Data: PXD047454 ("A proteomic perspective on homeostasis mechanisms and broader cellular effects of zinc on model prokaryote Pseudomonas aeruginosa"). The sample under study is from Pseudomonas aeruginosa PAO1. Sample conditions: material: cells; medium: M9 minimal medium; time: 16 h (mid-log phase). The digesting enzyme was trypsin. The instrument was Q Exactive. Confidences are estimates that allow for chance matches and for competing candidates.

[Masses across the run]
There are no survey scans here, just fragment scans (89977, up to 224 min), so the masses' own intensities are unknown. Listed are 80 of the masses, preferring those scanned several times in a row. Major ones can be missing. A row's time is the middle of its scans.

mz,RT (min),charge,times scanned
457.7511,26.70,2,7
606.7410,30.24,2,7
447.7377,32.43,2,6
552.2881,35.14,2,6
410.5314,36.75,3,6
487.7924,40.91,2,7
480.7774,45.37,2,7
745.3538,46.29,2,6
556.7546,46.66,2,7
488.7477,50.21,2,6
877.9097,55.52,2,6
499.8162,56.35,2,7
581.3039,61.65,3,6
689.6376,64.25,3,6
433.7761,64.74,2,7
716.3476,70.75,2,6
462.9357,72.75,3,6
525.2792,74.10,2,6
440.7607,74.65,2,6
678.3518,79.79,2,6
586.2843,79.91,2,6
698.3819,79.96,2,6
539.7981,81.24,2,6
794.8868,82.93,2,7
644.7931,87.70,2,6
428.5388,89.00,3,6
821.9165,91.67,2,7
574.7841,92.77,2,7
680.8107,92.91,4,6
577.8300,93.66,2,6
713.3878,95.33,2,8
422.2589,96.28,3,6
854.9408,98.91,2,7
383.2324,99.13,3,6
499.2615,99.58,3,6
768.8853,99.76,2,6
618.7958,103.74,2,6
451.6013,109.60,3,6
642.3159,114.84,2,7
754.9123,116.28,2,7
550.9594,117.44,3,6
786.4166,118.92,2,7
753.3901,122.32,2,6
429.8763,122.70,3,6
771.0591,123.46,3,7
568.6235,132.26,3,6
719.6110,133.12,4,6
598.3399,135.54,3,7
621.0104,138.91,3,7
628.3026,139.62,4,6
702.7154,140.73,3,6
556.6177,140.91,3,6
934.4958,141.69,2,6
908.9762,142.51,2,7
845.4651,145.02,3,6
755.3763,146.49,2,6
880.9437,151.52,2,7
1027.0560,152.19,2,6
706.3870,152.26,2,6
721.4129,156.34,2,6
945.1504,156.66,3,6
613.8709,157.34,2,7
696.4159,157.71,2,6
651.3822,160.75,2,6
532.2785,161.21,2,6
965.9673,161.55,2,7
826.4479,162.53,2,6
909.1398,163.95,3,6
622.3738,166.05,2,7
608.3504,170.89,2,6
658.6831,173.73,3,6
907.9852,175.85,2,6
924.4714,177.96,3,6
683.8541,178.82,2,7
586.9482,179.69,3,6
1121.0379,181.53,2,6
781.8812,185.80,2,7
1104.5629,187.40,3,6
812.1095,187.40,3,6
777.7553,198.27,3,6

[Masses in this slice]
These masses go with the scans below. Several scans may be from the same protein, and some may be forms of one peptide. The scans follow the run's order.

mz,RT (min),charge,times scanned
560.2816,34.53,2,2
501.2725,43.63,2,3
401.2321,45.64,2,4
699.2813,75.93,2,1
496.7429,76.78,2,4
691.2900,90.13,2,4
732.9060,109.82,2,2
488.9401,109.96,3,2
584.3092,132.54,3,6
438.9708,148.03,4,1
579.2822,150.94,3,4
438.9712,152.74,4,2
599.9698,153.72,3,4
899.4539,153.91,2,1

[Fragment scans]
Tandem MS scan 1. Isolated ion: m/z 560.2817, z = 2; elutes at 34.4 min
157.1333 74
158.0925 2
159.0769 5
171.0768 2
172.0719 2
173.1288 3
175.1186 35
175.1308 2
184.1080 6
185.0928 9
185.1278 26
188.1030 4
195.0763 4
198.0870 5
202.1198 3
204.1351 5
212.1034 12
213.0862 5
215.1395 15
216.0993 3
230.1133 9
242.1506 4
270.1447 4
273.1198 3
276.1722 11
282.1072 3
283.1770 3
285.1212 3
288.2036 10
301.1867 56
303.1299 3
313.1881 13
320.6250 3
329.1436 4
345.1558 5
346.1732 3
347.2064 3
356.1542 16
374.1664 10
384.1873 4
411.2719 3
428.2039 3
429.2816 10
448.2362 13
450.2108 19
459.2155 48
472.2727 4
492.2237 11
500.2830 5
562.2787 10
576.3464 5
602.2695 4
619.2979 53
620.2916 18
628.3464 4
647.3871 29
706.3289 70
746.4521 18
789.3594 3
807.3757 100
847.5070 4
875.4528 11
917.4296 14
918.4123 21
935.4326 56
Labelled peaks: 175.1186 y1+ +R, 288.2036 y2+ +I, 448.2362 y3+ +C[Carbamidomethyl], 562.2787 y4+ +N, 619.2979 y5+ +G, 706.3289 y6+ +S, 807.3757 y7+ +T, 935.4326 y8+ +Q, 185.1278 b2+ +AI, 313.1881 b3+ +Q, 158.0925 y1-NH3+, 602.2695 y5-NH3+, 345.1558 y6-NH3++, 789.3594 y7-H2O+, 917.4296 y8-H2O+, 918.4123 y8-NH3+, 459.2155 y8-H2O++, 157.1333 a2+, 172.0719 GN internal, 202.1198 QT-CO internal, 212.1034 QT-H2O internal, 230.1133 QT internal, 242.1506 IQ internal, 374.1664 QTSG internal
Interpretation: AIQTSGNC[Carbamidomethyl]IR
Match confidence: confident, 99%

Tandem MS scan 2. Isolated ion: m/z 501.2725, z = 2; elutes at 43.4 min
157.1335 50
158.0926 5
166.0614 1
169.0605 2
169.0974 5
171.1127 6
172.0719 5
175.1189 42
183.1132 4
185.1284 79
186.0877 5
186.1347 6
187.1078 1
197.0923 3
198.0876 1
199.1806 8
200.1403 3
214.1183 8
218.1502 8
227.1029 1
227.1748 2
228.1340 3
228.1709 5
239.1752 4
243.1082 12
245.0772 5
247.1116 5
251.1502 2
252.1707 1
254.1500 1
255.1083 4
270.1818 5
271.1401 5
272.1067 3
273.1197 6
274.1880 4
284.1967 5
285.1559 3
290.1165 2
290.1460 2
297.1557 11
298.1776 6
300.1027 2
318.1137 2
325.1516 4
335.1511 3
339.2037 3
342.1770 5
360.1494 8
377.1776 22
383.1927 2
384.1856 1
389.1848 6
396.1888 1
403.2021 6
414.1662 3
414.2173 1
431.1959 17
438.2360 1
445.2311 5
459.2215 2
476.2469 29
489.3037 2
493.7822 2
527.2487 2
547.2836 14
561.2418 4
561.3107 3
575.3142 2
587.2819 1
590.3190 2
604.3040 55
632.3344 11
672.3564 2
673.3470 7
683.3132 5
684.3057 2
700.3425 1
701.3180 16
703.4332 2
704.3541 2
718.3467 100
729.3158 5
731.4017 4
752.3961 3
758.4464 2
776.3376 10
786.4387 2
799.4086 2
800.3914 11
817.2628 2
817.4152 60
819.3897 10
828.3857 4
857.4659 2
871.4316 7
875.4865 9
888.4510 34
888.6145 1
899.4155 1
Labelled peaks: 175.1189 y1+ +R, 290.1460 y2+ +D, 377.1776 y3+ +S, 476.2469 y4+ +V, 547.2836 y5+ +A, 604.3040 y6+ +G, 718.3467 y7+ +N, 817.4152 y8+ +V, 888.4510 y9+ +A, 185.1284 b2+ +IA, 284.1967 b3+ +V, 158.0926 y1-NH3+, 273.1197 y2-NH3+, 360.1494 y3-NH3+, 459.2215 y4-NH3+, 587.2819 y6-NH3+, 700.3425 y7-H2O+, 701.3180 y7-NH3+, 799.4086 y8-H2O+, 800.3914 y8-NH3+, 871.4316 y9-NH3+, 438.2360 b5-NH3+, 157.1335 a2+, 169.0974 VS-H2O internal, 171.1127 AV internal, 172.0719 NG internal, 187.1078 VS internal, 214.1183 VN internal, 228.1340 GAV internal, 243.1082 NGA internal, 271.1401 VNG internal, 285.1559 AVN internal, 342.1770 AVNG internal
Interpretation: IAVNGAVSDR
Match confidence: confident, 99%

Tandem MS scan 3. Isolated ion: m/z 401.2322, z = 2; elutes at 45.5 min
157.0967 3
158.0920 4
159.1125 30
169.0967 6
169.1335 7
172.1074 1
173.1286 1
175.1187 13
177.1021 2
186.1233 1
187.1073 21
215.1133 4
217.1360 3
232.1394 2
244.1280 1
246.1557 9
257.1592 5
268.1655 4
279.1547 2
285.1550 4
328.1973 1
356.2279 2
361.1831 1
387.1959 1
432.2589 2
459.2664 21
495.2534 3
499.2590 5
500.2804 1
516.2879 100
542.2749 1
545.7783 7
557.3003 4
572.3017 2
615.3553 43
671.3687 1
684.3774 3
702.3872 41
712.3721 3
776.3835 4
Labelled peaks: 175.1187 y1+ +R, 232.1394 y2+ +G, 459.2664 y5+ +GGL, 516.2879 y6+ +G, 615.3553 y7+ +V, 702.3872 y8+ +S, 187.1073 b2+ +VS, 158.0920 y1-NH3+, 215.1133 y2-NH3+, 328.1973 y3-NH3+, 499.2590 y6-NH3+, 684.3774 y8-H2O+, 169.0967 b2-H2O+, 268.1655 b3-H2O+, 159.1125 a2+, 157.0967 VG internal, 244.1280 SVG internal, 285.1550 GGGL internal
Interpretation: VSVGGGLGR
Match confidence: confident, 99%

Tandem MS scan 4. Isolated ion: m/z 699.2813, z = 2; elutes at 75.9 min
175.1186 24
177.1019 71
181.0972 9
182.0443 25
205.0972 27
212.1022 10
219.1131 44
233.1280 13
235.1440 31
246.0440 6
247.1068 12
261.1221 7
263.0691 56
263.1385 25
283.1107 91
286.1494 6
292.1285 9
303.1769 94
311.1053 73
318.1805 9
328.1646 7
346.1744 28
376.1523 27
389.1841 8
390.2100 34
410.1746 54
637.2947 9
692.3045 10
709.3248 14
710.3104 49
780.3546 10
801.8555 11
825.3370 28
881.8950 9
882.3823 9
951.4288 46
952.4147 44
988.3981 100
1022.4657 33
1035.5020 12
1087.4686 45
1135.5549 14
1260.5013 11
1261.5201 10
Labelled peaks: 175.1186 y1+ +R, 303.1769 y2+ +Q, 710.3104 y5+ +EYD, 825.3370 y6+ +D, 988.3981 y7+ +Y, 1087.4686 y8+ +V, 311.1053 b2+ +M[Oxidation]Y, 410.1746 b3+ +V, 286.1494 y2-NH3+, 692.3045 y5-H2O+, 247.1068 b2-CH4SO+, 346.1744 b3-CH4SO+, 283.1107 a2+, 235.1440 YV-CO internal, 263.1385 YV internal
Interpretation: M[Oxidation]YVYDEYDQR
Match confidence: probable, 90%

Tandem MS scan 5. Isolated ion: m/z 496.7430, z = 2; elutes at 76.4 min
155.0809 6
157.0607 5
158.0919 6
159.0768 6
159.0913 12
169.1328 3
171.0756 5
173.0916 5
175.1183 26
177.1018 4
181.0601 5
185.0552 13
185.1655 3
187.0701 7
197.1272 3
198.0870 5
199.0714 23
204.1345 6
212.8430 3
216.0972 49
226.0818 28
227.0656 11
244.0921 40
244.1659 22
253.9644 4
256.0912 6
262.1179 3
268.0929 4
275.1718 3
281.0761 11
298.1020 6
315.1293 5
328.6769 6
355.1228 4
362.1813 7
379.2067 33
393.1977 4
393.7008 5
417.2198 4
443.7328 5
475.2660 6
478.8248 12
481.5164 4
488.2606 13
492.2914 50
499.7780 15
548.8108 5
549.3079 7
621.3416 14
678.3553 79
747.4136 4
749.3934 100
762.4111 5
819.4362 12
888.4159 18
Labelled peaks: 175.1183 y1+ +R, 379.2067 y3+ +GF, 492.2914 y4+ +L, 678.3553 y6+ +GE, 749.3934 y7+ +A, 244.0921 b2+ +NE, 315.1293 b3+ +A, 158.0919 y1-NH3+, 362.1813 y3-NH3+, 475.2660 y4-NH3+, 226.0818 b2-H2O+, 227.0656 b2-NH3+, 298.1020 b3-NH3+, 355.1228 b4-NH3+, 216.0972 a2+, 159.0768 GE-CO internal, 187.0701 GE internal
Interpretation: NEAGELGFR
Match confidence: confident, 99%

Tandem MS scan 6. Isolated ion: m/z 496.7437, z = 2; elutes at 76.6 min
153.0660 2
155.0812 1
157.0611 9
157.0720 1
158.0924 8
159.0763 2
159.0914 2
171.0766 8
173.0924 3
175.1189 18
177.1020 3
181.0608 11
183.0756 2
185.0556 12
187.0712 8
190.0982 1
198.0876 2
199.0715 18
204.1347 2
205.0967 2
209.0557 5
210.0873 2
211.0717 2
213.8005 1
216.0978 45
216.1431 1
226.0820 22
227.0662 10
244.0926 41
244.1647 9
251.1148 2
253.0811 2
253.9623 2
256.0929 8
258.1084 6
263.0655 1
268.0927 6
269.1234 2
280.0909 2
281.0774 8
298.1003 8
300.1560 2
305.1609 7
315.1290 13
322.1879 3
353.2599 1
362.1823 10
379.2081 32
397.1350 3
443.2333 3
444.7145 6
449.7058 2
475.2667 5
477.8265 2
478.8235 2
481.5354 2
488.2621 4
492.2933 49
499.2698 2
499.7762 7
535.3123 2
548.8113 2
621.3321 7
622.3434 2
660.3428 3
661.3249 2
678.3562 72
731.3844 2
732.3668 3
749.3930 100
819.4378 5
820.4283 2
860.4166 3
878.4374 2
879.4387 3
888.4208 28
The same precursor as scan 5 and at about the same time. The peaks in common include scan 5's b2+, b3+, y1+, y3+, y4+, y6+ and y7+.
Labelled peaks: 175.1189 y1+ +R, 322.1879 y2+ +F, 379.2081 y3+ +G, 492.2933 y4+ +L, 621.3321 y5+ +E, 678.3562 y6+ +G, 749.3930 y7+ +A, 878.4374 y8+ +E, 244.0926 b2+ +NE, 315.1290 b3+ +A, 158.0924 y1-NH3+, 305.1609 y2-NH3+, 362.1823 y3-NH3+, 475.2667 y4-NH3+, 660.3428 y6-H2O+, 661.3249 y6-NH3+, 731.3844 y7-H2O+, 732.3668 y7-NH3+, 226.0820 b2-H2O+, 227.0662 b2-NH3+, 298.1003 b3-NH3+, 216.0978 a2+, 159.0763 GE-CO internal, 177.1020 GF-CO internal, 187.0712 GE internal, 205.0967 GF internal, 258.1084 EAG internal, 300.1560 GEL internal
Interpretation: NEAGELGFR
Match confidence: confident, 99%

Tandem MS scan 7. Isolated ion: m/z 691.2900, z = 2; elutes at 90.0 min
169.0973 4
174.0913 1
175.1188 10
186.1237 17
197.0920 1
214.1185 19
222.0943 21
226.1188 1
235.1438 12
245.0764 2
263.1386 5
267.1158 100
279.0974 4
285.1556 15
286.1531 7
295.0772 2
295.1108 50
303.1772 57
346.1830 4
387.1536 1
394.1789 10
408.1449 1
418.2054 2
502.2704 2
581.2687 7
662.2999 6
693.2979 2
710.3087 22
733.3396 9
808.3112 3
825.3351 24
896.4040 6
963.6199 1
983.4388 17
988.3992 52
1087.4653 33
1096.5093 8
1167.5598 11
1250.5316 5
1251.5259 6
Relative to scan 4, this peptide measures about 15.98 Da lighter. Recurring here: that scan's y1+, y2+, y5+, y6+, y7+ and y8+.
Labelled peaks: 175.1188 y1+ +R, 303.1772 y2+ +Q, 418.2054 y3+ +D, 581.2687 y4+ +Y, 710.3087 y5+ +E, 825.3351 y6+ +D, 988.3992 y7+ +Y, 1087.4653 y8+ +V, 1250.5316 y9+ +Y, 295.1108 b2+ +MY, 394.1789 b3+ +V, 286.1531 y2-NH3+, 808.3112 y6-NH3+, 267.1158 a2+, 235.1438 YV-CO internal, 245.0764 DE internal, 263.1386 YV internal, 279.0974 YD internal, 1251.5259 y9+ isotope
Interpretation: MYVYDEYDQR
Match confidence: confident, 99%
Probable second peptide in the scan: NVALSYAC[Carbamidomethyl]GVGGGR [z=2] - 214.1185 b2+, 285.1556 b3+, 346.1830 y4+, 502.2704 y6+, 662.2999 y7+, 733.3396 y8+, 896.4040 y9+, 983.4388 y10+, 1167.5598 y12+

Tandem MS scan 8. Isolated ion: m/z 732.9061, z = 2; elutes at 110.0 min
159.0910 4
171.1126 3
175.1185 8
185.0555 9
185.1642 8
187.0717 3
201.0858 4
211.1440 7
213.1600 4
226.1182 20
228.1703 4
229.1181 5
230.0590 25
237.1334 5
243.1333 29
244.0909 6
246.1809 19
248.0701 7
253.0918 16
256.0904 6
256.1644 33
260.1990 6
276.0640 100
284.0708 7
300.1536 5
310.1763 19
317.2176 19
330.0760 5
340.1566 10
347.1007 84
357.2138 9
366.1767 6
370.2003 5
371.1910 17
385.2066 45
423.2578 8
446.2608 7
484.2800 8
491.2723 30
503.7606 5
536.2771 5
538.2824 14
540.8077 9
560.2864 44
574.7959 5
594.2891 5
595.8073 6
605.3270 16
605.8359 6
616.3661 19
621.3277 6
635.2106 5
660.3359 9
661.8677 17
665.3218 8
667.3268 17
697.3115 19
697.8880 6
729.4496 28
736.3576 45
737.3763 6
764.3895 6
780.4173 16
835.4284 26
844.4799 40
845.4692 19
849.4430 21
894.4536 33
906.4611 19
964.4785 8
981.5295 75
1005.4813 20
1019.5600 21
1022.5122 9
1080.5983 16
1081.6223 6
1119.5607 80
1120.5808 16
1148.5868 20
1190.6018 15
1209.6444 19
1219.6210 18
Labelled peaks: 246.1809 y2+ +VK, 317.2176 y3+ +A, 446.2608 y4+ +E, 616.3661 y6+ +GL, 729.4496 y7+ +I, 844.4799 y8+ +D, 981.5295 y9+ +H, 491.2723 y9++, 1080.5983 y10+ +V, 540.8077 y10++, 1209.6444 y11+ +E, 605.3270 y11++, 661.8677 y12++ +I, 256.1644 b3+ +AAI, 385.2066 b4+ +E, 484.2800 b5+ +V, 621.3277 b6+ +H, 736.3576 b7+ +D, 849.4430 b8+ +I, 906.4611 b9+ +G, 1019.5600 b10+ +L, 1148.5868 b11+ +E, 574.7959 b11++, 1219.6210 b12+ +A, 228.1703 a3+, 357.2138 a4+, 300.1536 GLE internal, 366.1767 EVH internal, 371.1910 GLEA internal
Interpretation: AAIEVHDIGLEAVK
Match confidence: confident, 99%
Probable second peptide in the scan: C[Carbamidomethyl]DAPQNLEDLYK [z=2] - 276.0640 b2+, 310.1763 y2+, 347.1007 b3+, 423.2578 y3+, 538.2824 y4+, 667.3268 y5+, 780.4173 y6+, 894.4536 y7+, 1022.5122 y8+, 1119.5607 y9+, 1190.6018 y10+

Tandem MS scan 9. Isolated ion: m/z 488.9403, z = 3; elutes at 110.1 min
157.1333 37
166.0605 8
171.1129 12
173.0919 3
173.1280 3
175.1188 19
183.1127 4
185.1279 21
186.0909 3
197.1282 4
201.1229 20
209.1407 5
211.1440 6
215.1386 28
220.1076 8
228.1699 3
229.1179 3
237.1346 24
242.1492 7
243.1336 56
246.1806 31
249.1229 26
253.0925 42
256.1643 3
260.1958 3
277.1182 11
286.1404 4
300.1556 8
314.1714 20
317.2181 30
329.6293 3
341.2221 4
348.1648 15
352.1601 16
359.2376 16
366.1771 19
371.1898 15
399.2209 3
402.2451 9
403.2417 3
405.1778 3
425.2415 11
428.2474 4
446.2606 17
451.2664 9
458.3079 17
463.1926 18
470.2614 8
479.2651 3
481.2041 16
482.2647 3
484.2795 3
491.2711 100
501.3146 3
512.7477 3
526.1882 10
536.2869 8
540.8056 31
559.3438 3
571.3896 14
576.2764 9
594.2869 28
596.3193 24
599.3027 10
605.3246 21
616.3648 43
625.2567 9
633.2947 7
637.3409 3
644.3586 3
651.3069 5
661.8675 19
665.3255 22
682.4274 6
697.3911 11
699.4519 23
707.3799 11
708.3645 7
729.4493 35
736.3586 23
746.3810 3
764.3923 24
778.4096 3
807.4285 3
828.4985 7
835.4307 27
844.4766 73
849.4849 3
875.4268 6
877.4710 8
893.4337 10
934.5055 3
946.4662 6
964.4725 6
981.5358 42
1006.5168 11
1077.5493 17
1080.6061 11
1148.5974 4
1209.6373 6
The same neutral mass as scan 8, in a different charge state and at about the same time. Shared peaks include that scan's y8+, y9+, y9++, y10+, y10++, y11+, y11++ and y12++.
Labelled peaks: 246.1806 y2+ +VK, 317.2181 y3+ +A, 446.2606 y4+ +E, 559.3438 y5+ +L, 616.3648 y6+ +G, 729.4493 y7+ +I, 844.4766 y8+ +D, 981.5358 y9+ +H, 491.2711 y9++, 1080.6061 y10+ +V, 540.8056 y10++, 1209.6373 y11+ +E, 605.3246 y11++, 661.8675 y12++ +I, 697.3911 y13++ +A, 256.1643 b3+ +AAI, 484.2795 b5+ +EV, 736.3586 b7+ +HD, 1148.5974 b11+, 428.2474 y4-H2O+, 482.2647 y9-H2O++, 596.3193 y11-H2O++, 228.1699 a3+, 708.3645 a7+, 286.1404 DIG internal, 300.1556 GLE internal, 314.1714 AIE internal, 348.1648 EVH-H2O internal, 352.1601 VHD internal, 366.1771 EVH internal, 371.1898 GLEA internal, 399.2209 DIGL internal, 481.2041 EVHD internal
Interpretation: AAIEVHDIGLEAVK
Match confidence: confident, 99%

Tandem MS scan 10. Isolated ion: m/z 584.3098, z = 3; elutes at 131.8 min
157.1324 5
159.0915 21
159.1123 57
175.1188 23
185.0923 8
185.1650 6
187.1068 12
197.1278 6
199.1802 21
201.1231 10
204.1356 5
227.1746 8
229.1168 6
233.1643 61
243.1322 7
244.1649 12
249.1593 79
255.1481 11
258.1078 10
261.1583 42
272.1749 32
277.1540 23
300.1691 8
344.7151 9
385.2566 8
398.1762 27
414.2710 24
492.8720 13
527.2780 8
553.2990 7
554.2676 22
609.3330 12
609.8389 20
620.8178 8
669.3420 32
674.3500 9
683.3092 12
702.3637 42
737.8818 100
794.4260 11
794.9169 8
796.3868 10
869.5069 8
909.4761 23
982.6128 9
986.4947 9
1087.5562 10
Labelled peaks: 175.1188 y1+ +R, 385.2566 y3+ +PL, 344.7151 y5++ +FR, 609.3330 y10++, 702.3637 y12++ +GE, 737.8818 y13++ +A, 794.4260 y14++ +L, 277.1540 b2+ +YL, 986.4947 y8-NH3+, 1087.5562 y9-NH3+, 249.1593 a2+, 258.1078 AGE internal
Interpretation: YLAGELTGEEFRPLR
Match confidence: confident, 99%

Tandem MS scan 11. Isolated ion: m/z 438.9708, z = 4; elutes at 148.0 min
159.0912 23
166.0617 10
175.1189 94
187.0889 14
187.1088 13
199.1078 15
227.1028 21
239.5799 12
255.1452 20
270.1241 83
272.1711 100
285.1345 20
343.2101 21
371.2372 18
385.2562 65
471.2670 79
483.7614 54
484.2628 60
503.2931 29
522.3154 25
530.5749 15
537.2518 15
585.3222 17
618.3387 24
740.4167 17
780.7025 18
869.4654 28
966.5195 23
Labelled peaks: 175.1189 y1+ +R, 272.1711 y2+ +P, 385.2562 y3+ +L, 522.3154 y4+ +H, 740.4167 y6+ +FA, 869.4654 y7+ +E, 966.5195 y8+ +P, 483.7614 y8++, 255.1452 y2-NH3+, 199.1078 PE-CO internal, 227.1028 PE internal, 285.1345 FH internal, 159.0912 W immonium, 484.2628 y8++ isotope
Interpretation: QWSTFHPEFAHLPR
Match confidence: confident, 99%

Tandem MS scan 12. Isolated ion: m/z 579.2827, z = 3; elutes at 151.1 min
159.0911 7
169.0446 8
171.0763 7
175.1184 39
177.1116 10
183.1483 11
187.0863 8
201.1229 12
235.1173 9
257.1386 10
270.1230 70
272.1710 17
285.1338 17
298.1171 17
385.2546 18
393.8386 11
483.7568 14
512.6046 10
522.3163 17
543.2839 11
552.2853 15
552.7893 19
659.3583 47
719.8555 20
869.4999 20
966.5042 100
Relative to scan 11, this peptide measures about 17.03 Da lighter. Recurring here: that scan's y1+, y2+, y3+, y4+, y8+ and y8++.
Labelled peaks: 175.1184 y1+ +R, 272.1710 y2+ +P, 385.2546 y3+ +L, 522.3163 y4+ +H, 966.5042 y8+, 483.7568 y8++, 552.2853 y9++ +H, 719.8555 y12++ +STF, 298.1171 b2+ +[Gln->pyro-Glu]-QW, 543.2839 y9-H2O++, 270.1230 a2+, 235.1173 HP internal, 257.1386 FH-CO internal, 285.1338 FH internal, 159.0911 W immonium, 552.7893 y9++ isotope
Interpretation: [Gln->pyro-Glu]-QWSTFHPEFAHLPR
Match confidence: confident, 99%

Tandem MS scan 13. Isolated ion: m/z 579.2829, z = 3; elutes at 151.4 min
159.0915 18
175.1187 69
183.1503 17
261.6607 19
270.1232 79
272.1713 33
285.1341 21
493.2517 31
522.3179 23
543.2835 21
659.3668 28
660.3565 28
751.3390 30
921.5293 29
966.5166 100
Same precursor as scan 12 and at about the same time. The peaks in common include that scan's y1+, y2+, y4+ and y8+.
Labelled peaks: 175.1187 y1+ +R, 272.1713 y2+ +P, 522.3179 y4+ +HL, 261.6607 y4++, 966.5166 y8+, 543.2835 y9-H2O++, 270.1232 a2+, 285.1341 FH internal, 159.0915 W immonium
Interpretation: [Gln->pyro-Glu]-QWSTFHPEFAHLPR
Match confidence: probable, 90%

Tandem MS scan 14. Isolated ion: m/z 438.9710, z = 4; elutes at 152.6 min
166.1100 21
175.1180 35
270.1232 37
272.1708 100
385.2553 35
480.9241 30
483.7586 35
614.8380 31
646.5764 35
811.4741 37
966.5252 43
Same precursor as scan 11, but 5 min later. Recurring here: scan 11's y1+, y2+, y3+, y8+ and y8++.
Labelled peaks: 175.1180 y1+ +R, 272.1708 y2+ +P, 385.2553 y3+ +L, 966.5252 y8+, 483.7586 y8++
Interpretation: QWSTFHPEFAHLPR
Match confidence: probable, 90%

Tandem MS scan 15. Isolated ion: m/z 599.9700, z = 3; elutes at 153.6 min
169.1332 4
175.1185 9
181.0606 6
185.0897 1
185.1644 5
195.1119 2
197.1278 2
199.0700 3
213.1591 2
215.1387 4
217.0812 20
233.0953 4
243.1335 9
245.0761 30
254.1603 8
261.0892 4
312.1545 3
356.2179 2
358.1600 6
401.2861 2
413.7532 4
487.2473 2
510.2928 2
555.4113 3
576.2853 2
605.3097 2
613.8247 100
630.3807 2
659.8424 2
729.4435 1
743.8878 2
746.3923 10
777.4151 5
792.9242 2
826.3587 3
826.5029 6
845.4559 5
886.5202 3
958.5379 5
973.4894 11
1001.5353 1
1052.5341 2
Labelled peaks: 175.1185 y1+ +R, 401.2861 y3+ +II, 973.4894 y7+, 487.2473 y7++, 613.8247 y9++ +PR, 777.4151 y12++ +LVD, 245.0761 b2+ +DE, 358.1600 b3+ +L, 605.3097 y9-NH3++, 217.0812 a2+, 185.1644 LV-CO internal, 213.1591 LV internal, 215.1387 EL-CO internal, 243.1335 EL internal, 254.1603 PR internal, 312.1545 VDP internal, 356.2179 EII internal, 826.3587 PRPWC[Carbamidomethyl]E internal
Interpretation: DELVDPRPWC[Carbamidomethyl]EIIR
Match confidence: probable, 90%

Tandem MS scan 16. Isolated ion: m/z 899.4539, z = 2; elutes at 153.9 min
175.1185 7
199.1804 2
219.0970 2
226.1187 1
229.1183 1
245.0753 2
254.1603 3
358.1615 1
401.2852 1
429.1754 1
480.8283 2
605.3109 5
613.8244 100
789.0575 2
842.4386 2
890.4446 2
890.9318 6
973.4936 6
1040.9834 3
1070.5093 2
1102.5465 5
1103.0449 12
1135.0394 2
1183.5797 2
Same neutral mass as scan 15, at another charge and at about the same time. Recurring here: that scan's b2+, b3+, y1+, y3+, y7+ and y9++.
Labelled peaks: 175.1185 y1+ +R, 401.2852 y3+ +II, 973.4936 y7+, 613.8244 y9++ +PR, 245.0753 b2+ +DE, 358.1615 b3+ +L, 605.3109 y9-NH3++, 890.4446 p-H2O++, 890.9318 p-NH3++, 254.1603 PR internal
Interpretation: DELVDPRPWC[Carbamidomethyl]EIIR
Match confidence: probable, 90%

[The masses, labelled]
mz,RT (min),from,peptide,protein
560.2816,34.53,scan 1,AIQTSGNC[Carbamidomethyl]IR,cysI
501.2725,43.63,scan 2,IAVNGAVSDR,cysI
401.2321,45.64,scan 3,VSVGGGLGR,cysI
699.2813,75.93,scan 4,M[Oxidation]YVYDEYDQR,cysI
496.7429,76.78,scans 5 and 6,NEAGELGFR,cysI
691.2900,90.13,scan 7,MYVYDEYDQR,cysI
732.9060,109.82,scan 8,AAIEVHDIGLEAVK,cysI
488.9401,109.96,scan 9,AAIEVHDIGLEAVK,cysI
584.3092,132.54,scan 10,YLAGELTGEEFRPLR,cysI
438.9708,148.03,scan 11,QWSTFHPEFAHLPR,cysI
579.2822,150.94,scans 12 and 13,[Gln->pyro-Glu]-QWSTFHPEFAHLPR,cysI
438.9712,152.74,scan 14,QWSTFHPEFAHLPR,cysI
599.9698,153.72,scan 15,DELVDPRPWC[Carbamidomethyl]EIIR,cysI
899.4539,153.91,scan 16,DELVDPRPWC[Carbamidomethyl]EIIR,cysI

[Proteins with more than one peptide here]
- Scans 1, 2, 3, 4, 5, 6, 7, 8, 9, 10, 11, 12, 13, 14, 15 and 16: 9 peptides of Sulfite reductase (cysI, Q9I2Q7). These scans cover residues 1-10, 26-40, 115-124, 137-164 and 168-209 of its 552 residues.